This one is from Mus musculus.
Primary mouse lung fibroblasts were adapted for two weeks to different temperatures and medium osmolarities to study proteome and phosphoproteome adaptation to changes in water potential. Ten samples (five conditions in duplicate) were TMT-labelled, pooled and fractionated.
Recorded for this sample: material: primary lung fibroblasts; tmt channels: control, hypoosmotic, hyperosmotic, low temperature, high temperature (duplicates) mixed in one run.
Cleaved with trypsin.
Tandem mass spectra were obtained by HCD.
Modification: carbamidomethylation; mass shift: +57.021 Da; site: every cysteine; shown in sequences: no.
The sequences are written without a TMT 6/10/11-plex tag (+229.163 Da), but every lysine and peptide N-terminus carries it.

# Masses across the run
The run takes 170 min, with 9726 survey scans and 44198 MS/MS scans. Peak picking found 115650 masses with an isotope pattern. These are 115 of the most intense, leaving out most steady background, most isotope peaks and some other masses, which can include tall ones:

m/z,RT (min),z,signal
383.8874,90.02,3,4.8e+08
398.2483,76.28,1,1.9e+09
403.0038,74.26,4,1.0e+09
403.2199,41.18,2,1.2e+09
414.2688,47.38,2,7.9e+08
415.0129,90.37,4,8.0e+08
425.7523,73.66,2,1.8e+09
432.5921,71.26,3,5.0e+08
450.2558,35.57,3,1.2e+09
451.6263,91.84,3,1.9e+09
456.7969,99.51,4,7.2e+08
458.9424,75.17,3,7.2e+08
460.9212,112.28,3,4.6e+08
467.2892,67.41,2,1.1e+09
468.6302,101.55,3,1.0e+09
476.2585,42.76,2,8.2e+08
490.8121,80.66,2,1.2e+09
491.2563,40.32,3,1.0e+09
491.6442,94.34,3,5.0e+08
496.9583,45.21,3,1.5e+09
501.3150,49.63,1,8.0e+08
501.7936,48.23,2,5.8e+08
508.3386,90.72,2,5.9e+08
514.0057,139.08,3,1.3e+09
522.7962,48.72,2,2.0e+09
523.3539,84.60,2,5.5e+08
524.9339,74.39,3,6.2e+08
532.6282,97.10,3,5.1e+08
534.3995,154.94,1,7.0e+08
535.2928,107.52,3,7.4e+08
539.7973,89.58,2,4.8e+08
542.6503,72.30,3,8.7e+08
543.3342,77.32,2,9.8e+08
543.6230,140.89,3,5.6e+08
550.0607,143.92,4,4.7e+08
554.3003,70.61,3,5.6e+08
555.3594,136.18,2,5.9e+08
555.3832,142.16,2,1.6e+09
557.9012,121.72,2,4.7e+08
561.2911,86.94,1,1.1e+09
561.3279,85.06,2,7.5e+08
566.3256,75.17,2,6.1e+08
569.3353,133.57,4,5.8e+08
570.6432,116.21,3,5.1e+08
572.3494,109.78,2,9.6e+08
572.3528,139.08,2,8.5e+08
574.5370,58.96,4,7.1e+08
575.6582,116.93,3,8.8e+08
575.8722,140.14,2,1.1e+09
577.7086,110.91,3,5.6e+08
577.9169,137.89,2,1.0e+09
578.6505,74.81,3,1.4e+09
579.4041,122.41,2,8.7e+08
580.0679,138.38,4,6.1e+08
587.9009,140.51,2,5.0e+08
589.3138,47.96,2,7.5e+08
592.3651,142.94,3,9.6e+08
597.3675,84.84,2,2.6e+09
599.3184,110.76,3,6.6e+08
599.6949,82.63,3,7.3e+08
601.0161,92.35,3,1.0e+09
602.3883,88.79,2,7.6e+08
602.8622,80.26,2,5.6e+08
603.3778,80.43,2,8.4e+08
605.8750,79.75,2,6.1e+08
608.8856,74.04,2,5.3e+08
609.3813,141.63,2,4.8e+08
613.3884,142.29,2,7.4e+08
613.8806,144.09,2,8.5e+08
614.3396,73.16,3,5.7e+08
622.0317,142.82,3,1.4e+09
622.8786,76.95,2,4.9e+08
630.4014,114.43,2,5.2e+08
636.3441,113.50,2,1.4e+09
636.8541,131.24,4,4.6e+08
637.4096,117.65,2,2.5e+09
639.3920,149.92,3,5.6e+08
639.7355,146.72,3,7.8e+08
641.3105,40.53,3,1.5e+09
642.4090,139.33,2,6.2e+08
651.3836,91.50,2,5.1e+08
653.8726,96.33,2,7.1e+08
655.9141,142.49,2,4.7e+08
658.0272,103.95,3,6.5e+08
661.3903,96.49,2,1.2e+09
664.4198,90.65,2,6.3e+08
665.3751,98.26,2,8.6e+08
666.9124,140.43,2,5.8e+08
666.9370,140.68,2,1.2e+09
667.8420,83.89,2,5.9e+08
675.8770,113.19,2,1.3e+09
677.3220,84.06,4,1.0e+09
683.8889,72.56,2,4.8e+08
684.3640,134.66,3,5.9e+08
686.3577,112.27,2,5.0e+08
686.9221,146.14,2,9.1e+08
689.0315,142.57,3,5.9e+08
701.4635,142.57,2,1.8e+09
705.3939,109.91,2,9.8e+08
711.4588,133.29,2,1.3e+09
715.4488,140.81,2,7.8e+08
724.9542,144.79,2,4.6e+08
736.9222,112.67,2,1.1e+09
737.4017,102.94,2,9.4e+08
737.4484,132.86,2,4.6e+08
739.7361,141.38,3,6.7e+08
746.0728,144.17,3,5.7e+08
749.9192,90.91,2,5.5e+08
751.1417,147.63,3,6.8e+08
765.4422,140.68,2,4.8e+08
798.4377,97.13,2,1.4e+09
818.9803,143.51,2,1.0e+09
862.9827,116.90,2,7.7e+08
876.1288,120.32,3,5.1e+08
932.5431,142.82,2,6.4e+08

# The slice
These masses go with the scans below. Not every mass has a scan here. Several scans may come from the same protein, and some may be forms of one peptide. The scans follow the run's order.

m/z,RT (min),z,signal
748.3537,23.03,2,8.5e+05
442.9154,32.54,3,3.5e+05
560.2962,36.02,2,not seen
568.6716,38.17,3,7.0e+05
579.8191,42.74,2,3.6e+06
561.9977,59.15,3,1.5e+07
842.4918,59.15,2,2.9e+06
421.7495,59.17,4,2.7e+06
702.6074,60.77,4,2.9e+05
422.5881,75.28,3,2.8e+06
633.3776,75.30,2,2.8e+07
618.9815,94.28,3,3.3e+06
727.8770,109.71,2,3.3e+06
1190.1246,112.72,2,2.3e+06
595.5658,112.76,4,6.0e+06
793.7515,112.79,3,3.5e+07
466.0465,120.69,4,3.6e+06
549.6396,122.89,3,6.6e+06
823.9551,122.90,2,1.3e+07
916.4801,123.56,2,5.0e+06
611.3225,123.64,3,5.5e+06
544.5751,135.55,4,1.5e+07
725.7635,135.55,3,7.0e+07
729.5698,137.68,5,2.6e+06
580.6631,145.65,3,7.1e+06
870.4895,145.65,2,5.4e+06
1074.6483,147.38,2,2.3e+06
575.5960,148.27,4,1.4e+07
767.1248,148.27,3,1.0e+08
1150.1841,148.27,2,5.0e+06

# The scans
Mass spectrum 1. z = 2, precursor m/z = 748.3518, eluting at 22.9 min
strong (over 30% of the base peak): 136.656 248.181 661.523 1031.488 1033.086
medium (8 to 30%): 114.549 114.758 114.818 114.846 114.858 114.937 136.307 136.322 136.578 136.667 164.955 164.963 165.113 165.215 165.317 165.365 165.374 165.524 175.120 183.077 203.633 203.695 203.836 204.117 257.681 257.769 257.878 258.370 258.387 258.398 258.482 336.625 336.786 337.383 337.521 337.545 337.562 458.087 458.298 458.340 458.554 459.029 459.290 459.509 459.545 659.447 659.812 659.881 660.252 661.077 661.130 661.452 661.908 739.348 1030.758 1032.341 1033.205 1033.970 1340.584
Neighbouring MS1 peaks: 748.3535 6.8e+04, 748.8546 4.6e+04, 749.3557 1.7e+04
Peak identities: none
Match: unidentified

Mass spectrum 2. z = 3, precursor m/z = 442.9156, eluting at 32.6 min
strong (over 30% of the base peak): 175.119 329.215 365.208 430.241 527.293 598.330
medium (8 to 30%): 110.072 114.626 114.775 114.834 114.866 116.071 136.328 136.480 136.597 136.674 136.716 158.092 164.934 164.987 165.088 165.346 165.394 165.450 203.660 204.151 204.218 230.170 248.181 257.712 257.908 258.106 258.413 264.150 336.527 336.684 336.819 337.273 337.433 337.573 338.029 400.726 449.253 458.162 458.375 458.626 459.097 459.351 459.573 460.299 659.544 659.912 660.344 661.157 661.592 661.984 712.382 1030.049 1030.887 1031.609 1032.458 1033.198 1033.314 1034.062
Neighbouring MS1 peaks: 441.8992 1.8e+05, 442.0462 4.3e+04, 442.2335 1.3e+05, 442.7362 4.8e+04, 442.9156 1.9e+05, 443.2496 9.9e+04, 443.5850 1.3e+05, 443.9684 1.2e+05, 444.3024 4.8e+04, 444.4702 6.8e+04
Peak identities:
y1 +R 175.119
y4 +PGT 430.241
y5 +P 527.293
y5 2+ 264.150
y6 +A 598.330
b4 2+ 365.208
b5 2+ +A 400.726
b6 2+ +P 449.253
y1-NH3 158.092
b4-NH3 712.382
whole tag 230.170
Match: VREDAPPGTR
Match probability: 90%

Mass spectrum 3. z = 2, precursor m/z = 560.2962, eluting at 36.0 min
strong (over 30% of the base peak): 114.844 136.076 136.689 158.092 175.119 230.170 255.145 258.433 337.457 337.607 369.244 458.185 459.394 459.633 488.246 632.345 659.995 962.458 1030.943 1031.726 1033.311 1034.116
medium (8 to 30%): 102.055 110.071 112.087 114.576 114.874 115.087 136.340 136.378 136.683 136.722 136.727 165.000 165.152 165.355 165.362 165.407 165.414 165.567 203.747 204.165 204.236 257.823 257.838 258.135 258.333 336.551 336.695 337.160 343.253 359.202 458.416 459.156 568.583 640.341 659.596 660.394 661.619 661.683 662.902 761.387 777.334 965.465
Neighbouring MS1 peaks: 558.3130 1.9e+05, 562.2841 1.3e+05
Peak identities:
y1 +R 175.119
y3 +SP 359.202
y4 +E 488.246
y7 +SSD 777.334
b1 +I 343.253
b4 +SSD 632.345
b5 +E 761.387
y1-NH3 158.092
y2-NH3 255.145
imm. E 102.055
imm. R-NH3 112.087
whole tag 230.170
Match: ISSDESPR
Match probability: 95%

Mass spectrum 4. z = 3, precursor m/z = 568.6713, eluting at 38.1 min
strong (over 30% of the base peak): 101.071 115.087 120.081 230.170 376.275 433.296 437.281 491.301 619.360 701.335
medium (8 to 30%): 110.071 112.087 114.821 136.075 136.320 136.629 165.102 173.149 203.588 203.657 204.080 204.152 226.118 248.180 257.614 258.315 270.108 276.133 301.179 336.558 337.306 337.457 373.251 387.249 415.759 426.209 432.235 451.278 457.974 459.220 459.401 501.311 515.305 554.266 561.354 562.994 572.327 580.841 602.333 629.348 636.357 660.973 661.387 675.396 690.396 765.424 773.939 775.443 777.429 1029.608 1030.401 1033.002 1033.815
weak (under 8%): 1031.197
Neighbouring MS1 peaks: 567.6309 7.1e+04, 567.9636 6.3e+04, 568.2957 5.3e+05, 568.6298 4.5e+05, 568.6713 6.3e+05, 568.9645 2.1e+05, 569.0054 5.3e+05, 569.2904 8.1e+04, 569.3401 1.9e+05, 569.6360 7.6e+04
Peak identities:
y1 +K 376.275
y2 +G 433.296
y3 +Q 561.354
y4 +N 675.396
b3 2+ +KGE 387.249
b4 2+ +G 415.759
b5 2+ +A 451.278
b6 +Q 1029.608
b6 2+ 515.305
b7 2+ +N 572.327
b8 2+ +Q 636.357
precursor-NH3 3+ 562.994
imm. Q 101.071
whole tag 230.170
Match: KGEGAQNQGK
Match probability: 99%

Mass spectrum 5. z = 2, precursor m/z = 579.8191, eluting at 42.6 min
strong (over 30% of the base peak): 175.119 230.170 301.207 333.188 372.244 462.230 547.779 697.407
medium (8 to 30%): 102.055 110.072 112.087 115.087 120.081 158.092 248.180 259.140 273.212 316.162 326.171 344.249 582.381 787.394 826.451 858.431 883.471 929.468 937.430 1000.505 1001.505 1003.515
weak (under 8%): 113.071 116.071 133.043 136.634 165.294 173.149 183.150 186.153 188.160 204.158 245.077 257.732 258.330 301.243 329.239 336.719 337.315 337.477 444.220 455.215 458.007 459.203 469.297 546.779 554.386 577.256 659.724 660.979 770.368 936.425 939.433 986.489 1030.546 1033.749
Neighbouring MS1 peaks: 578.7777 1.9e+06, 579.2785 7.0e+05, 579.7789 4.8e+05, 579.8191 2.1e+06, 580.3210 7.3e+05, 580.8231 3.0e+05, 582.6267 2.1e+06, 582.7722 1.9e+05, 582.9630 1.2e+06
Peak identities:
y1 +R 175.119
y3 +GT 333.188
y4 +E 462.230
y5 +D 577.256
y7 +PL 787.394
y8 +A 858.431
b1 +A 301.207
b2 +A 372.244
b3 +P 469.297
b4 +L 582.381
b5 +D 697.407
b6 +E 826.451
b7 +G 883.471
y1-NH3 158.092
y2-NH3 259.140
y3-NH3 316.162
y4-H2O 444.220
y7-NH3 770.368
a1 273.212
a2 344.249
a4 554.386
internal-DE 245.077
internal-PLD 326.171
internal-PLDE 455.215
imm. E 102.055
imm. R-NH3 112.087
whole tag 230.170
Match: AAPLDEGTR
Match probability: 99%

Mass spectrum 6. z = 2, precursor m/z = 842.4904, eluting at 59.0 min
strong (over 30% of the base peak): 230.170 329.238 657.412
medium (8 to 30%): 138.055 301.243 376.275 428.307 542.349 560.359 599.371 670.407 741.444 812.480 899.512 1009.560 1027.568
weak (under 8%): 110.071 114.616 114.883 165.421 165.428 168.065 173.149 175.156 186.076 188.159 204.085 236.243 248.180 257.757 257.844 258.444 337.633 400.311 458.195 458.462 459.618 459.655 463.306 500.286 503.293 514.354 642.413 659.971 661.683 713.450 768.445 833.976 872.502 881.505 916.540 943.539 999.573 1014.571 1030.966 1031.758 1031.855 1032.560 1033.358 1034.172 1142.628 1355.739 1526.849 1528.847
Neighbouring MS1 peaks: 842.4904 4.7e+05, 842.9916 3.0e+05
Peak identities:
y1 +K 376.275
y2 +S 463.306
y3 +P 560.359
y4 +P 657.412
y6 +SQ 872.502
y7 +A 943.539
y8 +A 1014.571
y10 +GA 1142.628
y12 +VN 1355.739
b1 +V 329.238
b2 +V 428.307
b3 +N 542.349
b4 +G 599.371
b5 +A 670.407
b6 +A 741.444
b7 +A 812.480
b8 +S 899.512
b9 +Q 1027.568
y5-NH3 768.445
b8-H2O 881.505
b9-H2O 1009.560
a1 301.243
a2 400.311
a3 514.354
a5 642.413
a6 713.450
a9 999.573
precursor-NH3 2+ 833.976
whole tag 230.170
Match: VVNGAAASQPPSK
Match probability: 99%

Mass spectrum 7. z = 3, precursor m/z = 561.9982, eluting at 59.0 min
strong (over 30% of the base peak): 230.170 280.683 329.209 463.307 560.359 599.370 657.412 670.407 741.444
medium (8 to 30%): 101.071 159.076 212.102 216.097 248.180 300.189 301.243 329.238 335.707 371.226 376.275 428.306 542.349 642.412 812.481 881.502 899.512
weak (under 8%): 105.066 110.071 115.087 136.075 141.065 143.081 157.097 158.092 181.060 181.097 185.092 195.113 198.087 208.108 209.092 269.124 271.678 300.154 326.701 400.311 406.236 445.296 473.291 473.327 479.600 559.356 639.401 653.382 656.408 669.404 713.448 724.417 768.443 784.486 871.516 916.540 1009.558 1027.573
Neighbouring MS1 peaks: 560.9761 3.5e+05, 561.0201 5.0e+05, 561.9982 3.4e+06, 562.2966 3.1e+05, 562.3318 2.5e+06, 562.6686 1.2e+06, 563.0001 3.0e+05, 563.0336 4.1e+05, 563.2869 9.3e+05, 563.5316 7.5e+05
The same neutral mass as scan 6, at another charge and at about the same time. The peaks in common include scan 6's b6, b7, b8, b9, y1, y2, y3 and y4.
Peak identities:
y1 +K 376.275
y2 +S 463.307
y3 +P 560.359
y3 2+ 280.683
y4 +P 657.412
y4 2+ 329.209
b1 +V 329.238
b2 +V 428.306
b3 +N 542.349
b4 +G 599.370
b5 +A 670.407
b6 +A 741.444
b7 +A 812.481
b8 +S 899.512
b9 +Q 1027.573
y2-H2O 445.296
y3-H2O 2+ 271.678
y4-H2O 639.401
y5-NH3 768.443
b5-NH3 653.382
b6-NH3 724.417
b8-H2O 881.502
b9-H2O 1009.558
a1 301.243
a2 400.311
a5 642.412
a6 713.448
a7 784.486
a8 871.516
internal-AA-CO 115.087
internal-AS-H2O 141.065
internal-AA 143.081
internal-PS-CO 157.097
internal-AS 159.076
internal-PS 185.092
internal-PP 195.113
internal-SQ-H2O 198.087
internal-SQ 216.097
imm. Q 101.071
whole tag 230.170
Match: VVNGAAASQPPSK
Match probability: 99%

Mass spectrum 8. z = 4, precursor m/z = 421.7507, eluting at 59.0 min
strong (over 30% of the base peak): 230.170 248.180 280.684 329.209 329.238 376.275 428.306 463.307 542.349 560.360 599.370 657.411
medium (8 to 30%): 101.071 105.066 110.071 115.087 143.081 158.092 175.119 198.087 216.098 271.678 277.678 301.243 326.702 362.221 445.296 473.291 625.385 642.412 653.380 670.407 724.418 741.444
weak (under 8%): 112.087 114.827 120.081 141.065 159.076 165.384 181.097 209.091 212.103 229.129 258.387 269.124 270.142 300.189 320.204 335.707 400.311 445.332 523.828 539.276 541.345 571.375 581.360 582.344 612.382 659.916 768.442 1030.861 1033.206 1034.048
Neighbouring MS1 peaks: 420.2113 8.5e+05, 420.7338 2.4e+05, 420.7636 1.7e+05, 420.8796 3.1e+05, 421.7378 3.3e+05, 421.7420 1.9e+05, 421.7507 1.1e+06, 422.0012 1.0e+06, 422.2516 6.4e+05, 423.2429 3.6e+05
Same neutral mass as scan 7, in a different charge state and at about the same time. The peaks in common include scan 7's b5, b6, y1, y2, y3, y3 2+, y4 and y4 2+.
Peak identities:
y1 +K 376.275
y2 +S 463.307
y3 +P 560.360
y3 2+ 280.684
y4 +P 657.411
y4 2+ 329.209
b1 +V 329.238
b2 +V 428.306
b3 +N 542.349
b4 +G 599.370
b5 +A 670.407
b6 +A 741.444
y2-H2O 445.296
y3-H2O 2+ 271.678
y4-H2O 2+ 320.204
y5-NH3 768.442
b4-H2O 581.360
b4-NH3 582.344
b5-NH3 653.380
b6-NH3 724.418
a1 301.243
a2 400.311
a4 571.375
a5 642.412
internal-AA-CO 115.087
internal-AS-H2O 141.065
internal-AA 143.081
internal-AS 159.076
internal-SQ-H2O 198.087
internal-SQ 216.098
imm. Q 101.071
whole tag 230.170
Match: VVNGAAASQPPSK
Match probability: 99%

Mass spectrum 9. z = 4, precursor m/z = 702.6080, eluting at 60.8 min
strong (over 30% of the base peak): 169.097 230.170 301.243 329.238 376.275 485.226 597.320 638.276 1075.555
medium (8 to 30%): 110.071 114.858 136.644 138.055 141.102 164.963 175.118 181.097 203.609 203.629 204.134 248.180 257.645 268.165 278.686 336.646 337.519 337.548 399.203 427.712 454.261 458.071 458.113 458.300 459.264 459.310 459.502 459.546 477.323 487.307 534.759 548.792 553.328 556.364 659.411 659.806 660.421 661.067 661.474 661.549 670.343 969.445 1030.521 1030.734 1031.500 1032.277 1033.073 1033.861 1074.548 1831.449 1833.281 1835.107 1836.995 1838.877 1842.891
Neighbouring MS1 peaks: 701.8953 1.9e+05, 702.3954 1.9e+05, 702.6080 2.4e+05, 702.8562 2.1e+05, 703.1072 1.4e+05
Peak identities:
y1 +K 376.275
b2 +SH 454.261
b3 +V 553.328
b5 2+ +ED 399.203
b6 2+ +G 427.712
b7 +D 969.445
b7 2+ 485.226
b8 2+ +V 534.759
y2-CH4SO 459.310
y3-CH4SO 556.364
y10-NH3 2+ 670.343
b3-H2O 2+ 268.165
internal-PPAEQD 638.276
imm. H 110.071
whole tag 230.170
Match: SHVEDGDVAGSPAVPPAEQDPM[Oxidation]K
Match probability: 90%

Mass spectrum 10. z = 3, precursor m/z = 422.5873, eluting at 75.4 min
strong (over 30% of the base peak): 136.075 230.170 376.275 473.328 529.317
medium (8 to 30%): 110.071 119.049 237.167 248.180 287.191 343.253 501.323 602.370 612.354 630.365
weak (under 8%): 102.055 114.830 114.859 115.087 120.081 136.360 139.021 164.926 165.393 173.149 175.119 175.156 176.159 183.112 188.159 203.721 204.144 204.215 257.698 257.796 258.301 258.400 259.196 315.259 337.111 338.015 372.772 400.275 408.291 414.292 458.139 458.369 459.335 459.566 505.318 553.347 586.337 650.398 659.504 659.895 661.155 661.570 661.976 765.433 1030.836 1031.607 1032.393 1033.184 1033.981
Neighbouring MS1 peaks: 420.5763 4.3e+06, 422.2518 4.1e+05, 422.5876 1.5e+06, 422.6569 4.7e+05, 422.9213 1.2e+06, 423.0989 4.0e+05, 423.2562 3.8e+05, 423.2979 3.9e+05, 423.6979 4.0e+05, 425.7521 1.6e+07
Peak identities:
y1 +K 376.275
y2 +P 473.328
y2 2+ 237.167
b1 +L 343.253
b2 +G 400.275
b3 +E 529.317
b4 +T 630.365
b4-H2O 612.354
a1 315.259
a3 501.323
a4 602.370
imm. E 102.055
imm. Y 136.075
whole tag 230.170
Match: LGETYPK
Match probability: 95%

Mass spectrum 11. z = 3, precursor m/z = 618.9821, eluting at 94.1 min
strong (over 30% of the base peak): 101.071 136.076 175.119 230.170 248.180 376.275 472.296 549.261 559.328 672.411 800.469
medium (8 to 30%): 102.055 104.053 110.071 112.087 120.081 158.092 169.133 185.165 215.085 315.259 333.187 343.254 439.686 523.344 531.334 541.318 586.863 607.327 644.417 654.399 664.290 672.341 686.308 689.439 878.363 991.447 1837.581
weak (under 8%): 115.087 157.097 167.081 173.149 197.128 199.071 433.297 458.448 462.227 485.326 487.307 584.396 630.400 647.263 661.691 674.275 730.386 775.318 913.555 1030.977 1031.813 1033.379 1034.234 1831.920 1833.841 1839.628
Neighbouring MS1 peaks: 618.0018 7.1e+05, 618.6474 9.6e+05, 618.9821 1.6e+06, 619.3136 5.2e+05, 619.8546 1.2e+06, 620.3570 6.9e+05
Peak identities:
y1 +R 175.119
y3 +TG 333.187
y4 +E 462.227
y5 +S 549.261
y6 +D 664.290
b1 +I 343.254
b2 +E 472.296
b3 +S 559.328
b4 +I 672.411
b5 +Q 800.469
b6 +L 913.555
y1-NH3 158.092
y6-NH3 647.263
y8-CH4SO 878.363
y9-CH4SO 991.447
b3-H2O 541.318
b4-H2O 654.399
a1 315.259
a3 531.334
a4 644.417
imm. Q 101.071
imm. E 102.055
imm. M 104.053
imm. R-NH3 112.087
whole tag 230.170
Match: IESIQLM[Oxidation]MDSETGR
Match probability: 50%
Not ruled out: IESIQLMM[Oxidation]DSETGR 35%
Too few site-determining ions to place the modification firmly.

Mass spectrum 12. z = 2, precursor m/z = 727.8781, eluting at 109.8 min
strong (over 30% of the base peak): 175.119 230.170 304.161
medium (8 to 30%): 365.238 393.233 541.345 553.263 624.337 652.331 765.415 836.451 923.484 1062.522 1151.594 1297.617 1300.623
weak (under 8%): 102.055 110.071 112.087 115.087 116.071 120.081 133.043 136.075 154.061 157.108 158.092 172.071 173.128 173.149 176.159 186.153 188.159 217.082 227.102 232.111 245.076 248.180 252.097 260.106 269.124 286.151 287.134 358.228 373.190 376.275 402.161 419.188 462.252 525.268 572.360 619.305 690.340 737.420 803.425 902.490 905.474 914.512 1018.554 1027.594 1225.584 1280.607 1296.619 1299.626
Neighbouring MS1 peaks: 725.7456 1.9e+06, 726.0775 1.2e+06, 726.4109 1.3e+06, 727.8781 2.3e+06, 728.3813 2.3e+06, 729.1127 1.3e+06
Peak identities:
y1 +R 175.119
y2 +E 304.161
y3 +D 419.188
y5 +SL 619.305
y6 +A 690.340
y7 +L 803.425
y8 +V 902.490
y9 +C 1062.522
b1 +Y 393.233
b2 +C 553.263
b3 +V 652.331
b4 +L 765.415
b5 +A 836.451
b6 +S 923.484
b8 +LD 1151.594
y1-H2O 157.108
y1-NH3 158.092
y2-H2O 286.151
y2-NH3 287.134
y3-NH3 402.161
b6-H2O 905.474
b7-H2O 1018.554
a1 365.238
a2 525.268
a3 624.337
a4 737.420
internal-DE-CO 217.082
internal-CV-CO 232.111
internal-DE 245.076
internal-CV 260.106
internal-CVL 373.190
imm. E 102.055
imm. R-NH3 112.087
imm. C(cam) 133.043
imm. Y 136.075
whole tag 230.170
Match: YCVLASLDER
Match probability: 99%

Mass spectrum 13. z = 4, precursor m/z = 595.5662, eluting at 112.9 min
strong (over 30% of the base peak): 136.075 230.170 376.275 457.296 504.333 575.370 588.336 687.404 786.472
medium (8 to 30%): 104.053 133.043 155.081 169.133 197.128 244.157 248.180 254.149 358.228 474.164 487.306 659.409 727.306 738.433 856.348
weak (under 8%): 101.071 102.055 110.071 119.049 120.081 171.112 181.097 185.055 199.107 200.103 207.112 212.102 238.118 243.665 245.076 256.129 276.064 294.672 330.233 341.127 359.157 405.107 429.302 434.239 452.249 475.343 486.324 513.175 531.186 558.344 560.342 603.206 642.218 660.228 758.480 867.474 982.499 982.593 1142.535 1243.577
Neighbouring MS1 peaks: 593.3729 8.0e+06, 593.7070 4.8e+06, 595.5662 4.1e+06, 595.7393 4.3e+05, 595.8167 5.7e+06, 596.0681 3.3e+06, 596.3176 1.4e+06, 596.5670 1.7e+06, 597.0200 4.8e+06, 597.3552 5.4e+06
Peak identities:
y1 +K 376.275
y2 +Q 504.333
y3 +A 575.370
y4 +Y 738.433
y5 +E 867.474
y5 2+ 434.239
y6 +D 982.499
y7 +C 1142.535
y8 +T 1243.577
b1 +Q 358.228
b2 +V 457.296
b3 +M 588.336
b4 +V 687.404
b5 +V 786.472
b7 +PV 982.593
y2-H2O 486.324
y2-NH3 487.306
y2-NH3 2+ 244.157
y3-NH3 558.344
a1 330.233
a2 429.302
a3 560.342
a4 659.409
a5 758.480
internal-GP 155.081
internal-VP-CO 169.133
internal-PT-CO 171.112
internal-PT-H2O 181.097
internal-VP 197.128
internal-PT 199.107
internal-AQ 200.103
internal-GPT-H2O 238.118
internal-DE 245.076
internal-PVG 254.149
internal-GPT 256.129
internal-CD 276.064
internal-CDE 405.107
internal-PVGPT 452.249
internal-PTCD 474.164
internal-PTCDE 603.206
imm. Q 101.071
imm. E 102.055
imm. M 104.053
imm. C(cam) 133.043
imm. Y 136.075
whole tag 230.170
Match: QVMVVPVGPTCDEYAQK
Match probability: 99%

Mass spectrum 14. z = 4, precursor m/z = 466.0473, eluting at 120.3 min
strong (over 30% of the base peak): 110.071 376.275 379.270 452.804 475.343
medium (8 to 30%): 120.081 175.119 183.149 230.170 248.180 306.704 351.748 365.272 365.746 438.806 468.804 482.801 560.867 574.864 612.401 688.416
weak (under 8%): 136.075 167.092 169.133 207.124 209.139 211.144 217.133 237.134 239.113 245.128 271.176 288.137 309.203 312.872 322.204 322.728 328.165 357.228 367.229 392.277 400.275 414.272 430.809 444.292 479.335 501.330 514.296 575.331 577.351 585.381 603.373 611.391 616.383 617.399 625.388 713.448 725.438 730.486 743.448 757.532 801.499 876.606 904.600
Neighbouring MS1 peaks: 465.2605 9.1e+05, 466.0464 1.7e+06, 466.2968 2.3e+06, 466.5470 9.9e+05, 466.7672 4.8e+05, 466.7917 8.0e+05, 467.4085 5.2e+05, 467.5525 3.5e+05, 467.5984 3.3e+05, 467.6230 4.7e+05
Peak identities:
y1 +K 376.275
y2 +V 475.343
y3 +H 612.401
y3 2+ 306.704
y4 +T 713.448
y4 2+ 357.228
b2 2+ +KG 322.728
b3 +L 757.532
b3 2+ 379.270
b4 +F 904.600
b4 2+ 452.804
b5 2+ +P 501.330
b6 2+ +F 574.864
b7 2+ +T 625.388
b9 2+ +HV 743.448
b4-NH3 2+ 444.292
b7-H2O 2+ 616.383
a4 876.606
internal-HV-CO 209.139
internal-FP-CO 217.133
internal-HV 237.134
internal-TH 239.113
internal-FP 245.128
imm. H 110.071
imm. F 120.081
whole tag 230.170
Match: KGLFPFTHVK
Match probability: 99%

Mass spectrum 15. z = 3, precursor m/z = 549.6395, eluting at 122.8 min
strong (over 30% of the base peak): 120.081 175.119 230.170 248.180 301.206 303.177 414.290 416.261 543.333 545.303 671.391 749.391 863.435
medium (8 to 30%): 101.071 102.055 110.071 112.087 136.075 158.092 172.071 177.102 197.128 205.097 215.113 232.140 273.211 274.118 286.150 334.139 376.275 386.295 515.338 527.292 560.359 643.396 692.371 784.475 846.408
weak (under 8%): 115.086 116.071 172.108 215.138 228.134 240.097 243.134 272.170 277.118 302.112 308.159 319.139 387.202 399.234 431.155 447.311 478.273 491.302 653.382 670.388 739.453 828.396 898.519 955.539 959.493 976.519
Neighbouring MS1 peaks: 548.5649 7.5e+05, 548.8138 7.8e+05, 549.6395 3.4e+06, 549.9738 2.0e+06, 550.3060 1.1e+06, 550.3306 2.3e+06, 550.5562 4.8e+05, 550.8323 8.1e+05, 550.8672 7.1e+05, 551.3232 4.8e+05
Peak identities:
y1 +R 175.119
y2 +G 232.140
y3 +A 303.177
y4 +L 416.261
y5 +E 545.303
y6 +F 692.371
y7 +G 749.391
y8 +N 863.435
y9 +L 976.519
b1 +A 301.206
b2 +L 414.290
b3 +E 543.333
b4 +Q 671.391
b5 +L 784.475
b6 +N 898.519
b7 +G 955.539
y1-NH3 158.092
y2-NH3 215.113
y3-NH3 286.150
y4-NH3 399.234
y5-H2O 527.292
y8-NH3 846.408
y9-NH3 959.493
b4-H2O 653.382
a1 273.211
a2 386.295
a3 515.338
a4 643.396
internal-NG 172.071
internal-GF-CO 177.102
internal-GF 205.097
internal-LE-CO 215.138
internal-LN 228.134
internal-LE 243.134
internal-FE 277.118
internal-NGF 319.139
internal-GFE 334.139
imm. Q 101.071
imm. E 102.055
imm. R-NH3 112.087
imm. F 120.081
whole tag 230.170
Match: ALEQLNGFELAGR
Match probability: 99%

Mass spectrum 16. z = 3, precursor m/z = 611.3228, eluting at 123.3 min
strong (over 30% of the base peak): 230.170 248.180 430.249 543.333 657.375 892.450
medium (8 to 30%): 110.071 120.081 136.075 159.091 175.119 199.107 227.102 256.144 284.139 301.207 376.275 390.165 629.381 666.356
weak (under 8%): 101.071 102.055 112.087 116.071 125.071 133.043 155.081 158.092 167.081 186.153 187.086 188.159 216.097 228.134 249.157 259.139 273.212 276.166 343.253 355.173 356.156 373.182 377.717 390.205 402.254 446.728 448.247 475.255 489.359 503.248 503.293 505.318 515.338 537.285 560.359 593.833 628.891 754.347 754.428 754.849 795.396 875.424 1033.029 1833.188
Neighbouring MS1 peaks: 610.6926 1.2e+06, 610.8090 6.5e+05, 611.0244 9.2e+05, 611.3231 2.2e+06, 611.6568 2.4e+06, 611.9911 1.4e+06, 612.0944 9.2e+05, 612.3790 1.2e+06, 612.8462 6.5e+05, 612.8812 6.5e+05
Peak identities:
y1 +R 175.119
y2 +T 276.166
y3 +N 390.205
y4 +I 503.293
y5 +Y 666.356
y6 +E 795.396
y7 +P 892.450
y7 2+ 446.728
b1 +A 301.207
b2 +E 430.249
b3 +L 543.333
b4 +N 657.375
b5 +P 754.428
y1-NH3 158.092
y2-NH3 259.139
y3-NH3 373.182
y7-NH3 875.424
a1 273.212
a2 402.254
a3 515.338
a4 629.381
internal-PE-CO 199.107
internal-NT 216.097
internal-PE 227.102
internal-LN 228.134
internal-PW-CO 256.144
internal-PW 284.139
internal-PEY 390.165
internal-PEYI 503.248
imm. E 102.055
imm. R-NH3 112.087
imm. Y 136.075
imm. W 159.091
whole tag 230.170
Match: AELNPWPEYINTR
Match probability: 99%

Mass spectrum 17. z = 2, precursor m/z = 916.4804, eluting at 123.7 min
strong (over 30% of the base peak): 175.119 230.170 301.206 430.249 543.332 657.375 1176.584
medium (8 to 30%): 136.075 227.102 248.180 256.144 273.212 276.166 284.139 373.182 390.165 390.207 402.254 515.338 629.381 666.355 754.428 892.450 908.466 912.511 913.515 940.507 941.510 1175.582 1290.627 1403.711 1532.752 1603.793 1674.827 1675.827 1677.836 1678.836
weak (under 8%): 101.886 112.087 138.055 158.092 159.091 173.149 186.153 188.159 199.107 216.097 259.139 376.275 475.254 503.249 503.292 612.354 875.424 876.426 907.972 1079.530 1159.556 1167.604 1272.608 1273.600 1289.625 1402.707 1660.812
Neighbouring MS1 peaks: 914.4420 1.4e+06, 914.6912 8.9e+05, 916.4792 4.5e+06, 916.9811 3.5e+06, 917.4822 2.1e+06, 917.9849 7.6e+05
Same neutral mass as scan 16, at another charge and at about the same time. Shared peaks include that scan's b4, b5, y1, y2, y3, y4, y5 and y7.
Peak identities:
y1 +R 175.119
y2 +T 276.166
y3 +N 390.207
y4 +I 503.292
y5 +Y 666.355
y7 +PE 892.450
y9 +PW 1175.582
y10 +N 1289.625
y11 +L 1402.707
b1 +A 301.206
b2 +E 430.249
b3 +L 543.332
b4 +N 657.375
b5 +P 754.428
b6 +W 940.507
y1-NH3 158.092
y2-NH3 259.139
y3-NH3 373.182
y7-NH3 875.424
y10-NH3 1272.608
a1 273.212
a2 402.254
a3 515.338
a4 629.381
a6 912.511
precursor-NH3 2+ 907.972
internal-PE-CO 199.107
internal-NT 216.097
internal-PE 227.102
internal-PW-CO 256.144
internal-PW 284.139
internal-PEY 390.165
internal-PEYI 503.249
imm. R-NH3 112.087
imm. Y 136.075
imm. W 159.091
whole tag 230.170
y7-NH3 isotope 876.426
precursor-NH3 2+ isotope 908.466
a6 isotope 913.515
b6 isotope 941.510
Match: AELNPWPEYINTR
Match probability: 99%

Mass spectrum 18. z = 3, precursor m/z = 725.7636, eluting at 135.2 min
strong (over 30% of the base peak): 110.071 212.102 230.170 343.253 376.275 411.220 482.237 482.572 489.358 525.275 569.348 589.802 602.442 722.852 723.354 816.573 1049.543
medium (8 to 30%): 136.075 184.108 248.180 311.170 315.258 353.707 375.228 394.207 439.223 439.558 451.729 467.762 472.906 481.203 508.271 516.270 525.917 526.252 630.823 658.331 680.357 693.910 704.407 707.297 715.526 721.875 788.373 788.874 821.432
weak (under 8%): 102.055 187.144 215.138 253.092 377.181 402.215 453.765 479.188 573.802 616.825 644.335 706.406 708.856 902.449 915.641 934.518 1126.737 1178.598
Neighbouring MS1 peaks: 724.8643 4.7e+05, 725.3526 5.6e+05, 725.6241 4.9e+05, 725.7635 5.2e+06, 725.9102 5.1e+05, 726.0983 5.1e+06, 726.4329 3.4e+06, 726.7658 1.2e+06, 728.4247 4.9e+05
Peak identities:
y1 +K 376.275
y2 +L 489.358
y3 +I 602.442
y4 +I 715.526
y5 +T 816.573
y6 +V 915.641
y8 +PN 1126.737
b1 +I 343.253
b3 +PE 569.348
b4 +H 706.406
b4 2+ 353.707
b5 +D 821.432
b5 2+ 411.220
b6 +L 934.518
b6 2+ 467.762
b7 +D 1049.543
b7 2+ 525.275
b8 2+ +P 573.802
b9 2+ +N 630.823
b10 2+ +V 680.357
b5-H2O 2+ 402.215
b7-H2O 2+ 516.270
b11-H2O 2+ 721.875
a1 315.258
internal-PN-CO 184.108
internal-TI-CO 187.144
internal-PN 212.102
internal-TI 215.138
internal-HD 253.092
internal-PNV 311.170
internal-PEHD 479.188
internal-HDLD 481.203
internal-PEHDLD 707.297
imm. E 102.055
imm. H 110.071
whole tag 230.170
Match: IPEHDLDPNVTIILK
Match probability: 99%

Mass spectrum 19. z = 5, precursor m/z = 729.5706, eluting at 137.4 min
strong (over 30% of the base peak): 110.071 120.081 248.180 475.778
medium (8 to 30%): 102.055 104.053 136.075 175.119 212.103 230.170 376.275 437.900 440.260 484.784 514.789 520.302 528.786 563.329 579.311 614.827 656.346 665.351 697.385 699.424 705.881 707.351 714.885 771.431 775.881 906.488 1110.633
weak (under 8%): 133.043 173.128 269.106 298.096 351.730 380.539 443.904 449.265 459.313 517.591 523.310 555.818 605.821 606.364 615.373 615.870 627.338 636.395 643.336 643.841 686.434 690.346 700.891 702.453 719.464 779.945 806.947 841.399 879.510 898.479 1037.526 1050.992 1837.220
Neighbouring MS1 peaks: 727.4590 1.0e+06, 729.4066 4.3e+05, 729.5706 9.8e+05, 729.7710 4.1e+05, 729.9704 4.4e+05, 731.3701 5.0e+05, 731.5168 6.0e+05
Peak identities: none
Match: unknown

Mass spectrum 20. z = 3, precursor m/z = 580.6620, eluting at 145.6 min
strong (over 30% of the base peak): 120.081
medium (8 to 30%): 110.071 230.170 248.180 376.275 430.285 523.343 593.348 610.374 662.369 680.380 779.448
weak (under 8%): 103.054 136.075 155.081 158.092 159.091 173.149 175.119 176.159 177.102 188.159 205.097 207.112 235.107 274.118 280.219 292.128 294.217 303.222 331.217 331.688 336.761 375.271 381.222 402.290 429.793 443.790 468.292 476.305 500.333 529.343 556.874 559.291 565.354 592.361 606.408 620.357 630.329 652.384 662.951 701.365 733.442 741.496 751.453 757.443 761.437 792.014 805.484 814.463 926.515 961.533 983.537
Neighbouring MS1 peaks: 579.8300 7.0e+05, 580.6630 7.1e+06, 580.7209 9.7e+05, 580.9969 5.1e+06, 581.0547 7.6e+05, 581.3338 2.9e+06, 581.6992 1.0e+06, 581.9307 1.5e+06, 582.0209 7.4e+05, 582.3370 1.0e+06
Peak identities:
y1 +K 376.275
y2 +F 523.343
y3 +S 610.374
y4 +F 757.443
y5 +G 814.463
y6 +F 961.533
b1 +T 331.217
b2 +V 430.285
b3 +Y 593.348
b4 +S 680.380
b5 +V 779.448
b6 +F 926.515
b7 +G 983.537
y3-H2O 592.361
b4-H2O 662.369
b5-H2O 761.437
a1 303.222
a2 402.290
a3 565.354
a4 652.384
a5 751.453
internal-FG-CO 177.102
internal-FG 205.097
internal-FS-CO 207.112
internal-FS 235.107
internal-GFS-H2O 274.118
internal-GFS 292.128
imm. F 120.081
imm. Y 136.075
whole tag 230.170
Match: TVYSVFGFSFK
Match probability: 99%

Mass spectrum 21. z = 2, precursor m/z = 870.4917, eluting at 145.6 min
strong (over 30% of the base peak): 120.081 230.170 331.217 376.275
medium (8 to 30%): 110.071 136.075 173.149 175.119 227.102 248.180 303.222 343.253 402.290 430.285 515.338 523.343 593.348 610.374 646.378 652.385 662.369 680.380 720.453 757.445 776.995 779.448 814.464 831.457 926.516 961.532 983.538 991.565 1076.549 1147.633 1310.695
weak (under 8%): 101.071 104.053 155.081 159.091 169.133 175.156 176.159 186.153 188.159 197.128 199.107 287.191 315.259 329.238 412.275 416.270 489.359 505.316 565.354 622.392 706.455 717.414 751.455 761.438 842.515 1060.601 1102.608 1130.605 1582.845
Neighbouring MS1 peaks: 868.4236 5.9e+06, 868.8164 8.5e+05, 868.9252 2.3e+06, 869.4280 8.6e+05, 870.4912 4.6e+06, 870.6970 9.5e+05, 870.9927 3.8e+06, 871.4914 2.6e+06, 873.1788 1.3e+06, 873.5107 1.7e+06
The same neutral mass as scan 20, at another charge and at about the same time. The peaks in common include scan 20's b6, b7, y1, y2, y3, y4, y5 and y6.
Peak identities:
y1 +K 376.275
y2 +F 523.343
y3 +S 610.374
y4 +F 757.445
y5 +G 814.464
y6 +F 961.532
y7 +V 1060.601
y8 +S 1147.633
y9 +Y 1310.695
b1 +T 331.217
b2 +V 430.285
b3 +Y 593.348
b4 +S 680.380
b5 +V 779.448
b6 +F 926.516
b7 +G 983.538
b8 +F 1130.605
b2-H2O 412.275
b4-H2O 662.369
b5-H2O 761.438
a1 303.222
a2 402.290
a3 565.354
a4 652.385
a5 751.455
a8 1102.608
imm. F 120.081
imm. Y 136.075
whole tag 230.170
Match: TVYSVFGFSFK
Match probability: 99%

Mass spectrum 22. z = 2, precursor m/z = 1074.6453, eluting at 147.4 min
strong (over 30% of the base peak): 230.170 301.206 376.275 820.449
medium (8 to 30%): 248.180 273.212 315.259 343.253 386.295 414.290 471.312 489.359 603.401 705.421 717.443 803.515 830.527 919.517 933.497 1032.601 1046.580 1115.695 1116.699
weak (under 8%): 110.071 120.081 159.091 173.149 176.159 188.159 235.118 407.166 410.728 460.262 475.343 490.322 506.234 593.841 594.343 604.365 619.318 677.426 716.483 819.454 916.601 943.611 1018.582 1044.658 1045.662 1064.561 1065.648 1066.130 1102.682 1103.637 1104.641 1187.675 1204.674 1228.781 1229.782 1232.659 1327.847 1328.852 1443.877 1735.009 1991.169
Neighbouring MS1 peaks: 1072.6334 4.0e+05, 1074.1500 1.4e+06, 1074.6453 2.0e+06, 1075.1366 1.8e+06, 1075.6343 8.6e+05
Peak identities:
y1 +K 376.275
y2 +L 489.359
y3 +N 603.401
y4 +N 717.443
y5 +L 830.527
y6 +L 943.611
y7 +T 1044.658
y8 +A 1115.695
y9 +L 1228.781
y10 +V 1327.847
b1 +A 301.206
b2 +I 414.290
b3 +G 471.312
b5 +PH 705.421
b6 +D 820.449
b7 +V 919.517
b8 +L 1032.601
b9 +A 1103.637
b10 +T 1204.674
b10-H2O 2+ 593.841
a1 273.212
a2 386.295
a5 677.426
internal-PH 235.118
internal-GPHD 407.166
imm. H 110.071
whole tag 230.170
b10-H2O 2+ isotope 594.343
y7 isotope 1045.662
b9 isotope 1104.641
y8 isotope 1116.699
y9 isotope 1229.782
y10 isotope 1328.852
Match: AIGPHDVLATLLNNLK as its M+1 isotope
Match probability: 90%

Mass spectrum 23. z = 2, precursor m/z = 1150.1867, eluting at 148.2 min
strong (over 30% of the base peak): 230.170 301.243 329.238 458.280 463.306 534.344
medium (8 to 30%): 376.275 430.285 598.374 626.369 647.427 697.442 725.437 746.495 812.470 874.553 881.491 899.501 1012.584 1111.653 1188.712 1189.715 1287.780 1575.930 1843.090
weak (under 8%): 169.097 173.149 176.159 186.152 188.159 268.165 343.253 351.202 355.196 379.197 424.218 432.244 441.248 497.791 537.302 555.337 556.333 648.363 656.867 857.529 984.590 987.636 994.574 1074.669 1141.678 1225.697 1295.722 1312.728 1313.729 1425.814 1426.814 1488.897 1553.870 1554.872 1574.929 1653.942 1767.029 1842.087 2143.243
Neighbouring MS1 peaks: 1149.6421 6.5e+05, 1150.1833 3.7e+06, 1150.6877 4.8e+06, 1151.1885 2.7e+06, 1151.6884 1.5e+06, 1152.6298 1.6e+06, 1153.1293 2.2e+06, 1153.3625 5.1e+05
Peak identities:
y1 +K 376.275
y2 +S 463.306
y3 +A 534.344
y4 +L 647.427
y5 +V 746.495
y6 +Q 874.553
y7 +I 987.636
y8 +S 1074.669
y9 +N 1188.712
y10 +V 1287.780
y13 +SSI 1574.929
y16 +PAV 1842.087
b1 +V 329.238
b2 +E 458.280
b3 +P 555.337
b4 +A 626.369
b5 +V 725.437
b6 +S 812.470
b7 +S 899.501
b8 +I 1012.584
b9 +V 1111.653
b10 +N 1225.697
b11 +S 1312.728
b12 +I 1425.814
b13 +Q 1553.870
y6-NH3 857.529
b7-H2O 881.491
b8-H2O 994.574
a1 301.243
a2 430.285
a4 598.374
a5 697.442
a8 984.590
precursor-NH3 2+ 1141.678
internal-PA 169.097
internal-PAV 268.165
internal-PAVS 355.196
whole tag 230.170
y9 isotope 1189.715
b11 isotope 1313.729
b12 isotope 1426.814
y13 isotope 1575.930
Match: VEPAVSSIVNSIQVLASK
Match probability: 99%

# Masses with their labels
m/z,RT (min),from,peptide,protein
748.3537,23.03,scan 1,no label,-
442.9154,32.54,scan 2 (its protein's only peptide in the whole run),VREDAPPGTR,Pcdhgc3 (rests on one peptide)
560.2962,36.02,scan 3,ISSDESPR,Rusc2
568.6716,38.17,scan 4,KGEGAQNQGK,Rrbp1
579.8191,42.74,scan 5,AAPLDEGTR,Rusc2
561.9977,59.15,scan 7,VVNGAAASQPPSK,Sf3b1
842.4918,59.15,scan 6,VVNGAAASQPPSK,Sf3b1
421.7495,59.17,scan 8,VVNGAAASQPPSK,Sf3b1
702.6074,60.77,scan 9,SHVEDGDVAGSPAVPPAEQDPM[Oxidation]K,Rrbp1
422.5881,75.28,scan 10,LGETYPK,Rnpep
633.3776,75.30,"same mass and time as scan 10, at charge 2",LGETYPK,Rnpep
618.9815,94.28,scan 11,IESIQLM[Oxidation]MDSETGR (site uncertain),Rbm39
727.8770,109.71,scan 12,YCVLASLDER,Mtor
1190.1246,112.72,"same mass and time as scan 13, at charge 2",QVMVVPVGPTCDEYAQK,Tars1
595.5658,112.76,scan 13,QVMVVPVGPTCDEYAQK,Tars1
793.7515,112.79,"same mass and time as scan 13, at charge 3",QVMVVPVGPTCDEYAQK,Tars1
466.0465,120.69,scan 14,KGLFPFTHVK,Crkl
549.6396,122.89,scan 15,ALEQLNGFELAGR,Rbm39
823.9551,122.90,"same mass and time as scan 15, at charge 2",ALEQLNGFELAGR,Rbm39
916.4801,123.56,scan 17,AELNPWPEYINTR,Tars1
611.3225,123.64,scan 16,AELNPWPEYINTR,Tars1
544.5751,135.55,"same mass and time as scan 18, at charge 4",IPEHDLDPNVTIILK,Rrbp1
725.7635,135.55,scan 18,IPEHDLDPNVTIILK,Rrbp1
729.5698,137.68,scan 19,no label,-
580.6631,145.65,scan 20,TVYSVFGFSFK,Tars1
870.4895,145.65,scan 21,TVYSVFGFSFK,Tars1
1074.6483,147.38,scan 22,AIGPHDVLATLLNNLK as its M+1 isotope,Sf3b1
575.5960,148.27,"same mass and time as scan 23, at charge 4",VEPAVSSIVNSIQVLASK,Rrbp1
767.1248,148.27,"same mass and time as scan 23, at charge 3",VEPAVSSIVNSIQVLASK,Rrbp1
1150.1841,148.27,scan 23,VEPAVSSIVNSIQVLASK,Rrbp1

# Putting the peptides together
- Scans 3 and 5: 2 peptides of AP-4 complex accessory subunit RUSC2 (Rusc2, Q80U22). These scans cover residues 229-236 and 582-590 of its 1514 residues.
- Scans 4, 9, 18 and 23: 4 peptides of Ribosome-binding protein 1 (Rrbp1, Q99PL5). These scans cover residues 83-97, 149-166, 210-219 and 1462-1484 of its 1605 residues.
- Scans 6, 7, 8 and 22: 2 peptides of Splicing factor 3B subunit 1 (Sf3b1, Q99NB9). These scans cover residues 183-195 and 1087-1102 of its 1304 residues.
- Scans 11 and 15: 2 peptides of RNA-binding protein 39 (Rbm39, Q8VH51). These scans cover residues 276-289 and 307-319 of its 530 residues.
- Scans 13, 16, 17, 20 and 21: 3 peptides of Threonine--tRNA ligase 1, cytoplasmic (Tars1, Q9D0R2). These scans cover residues 44-56, 484-494 and 619-635 of its 722 residues.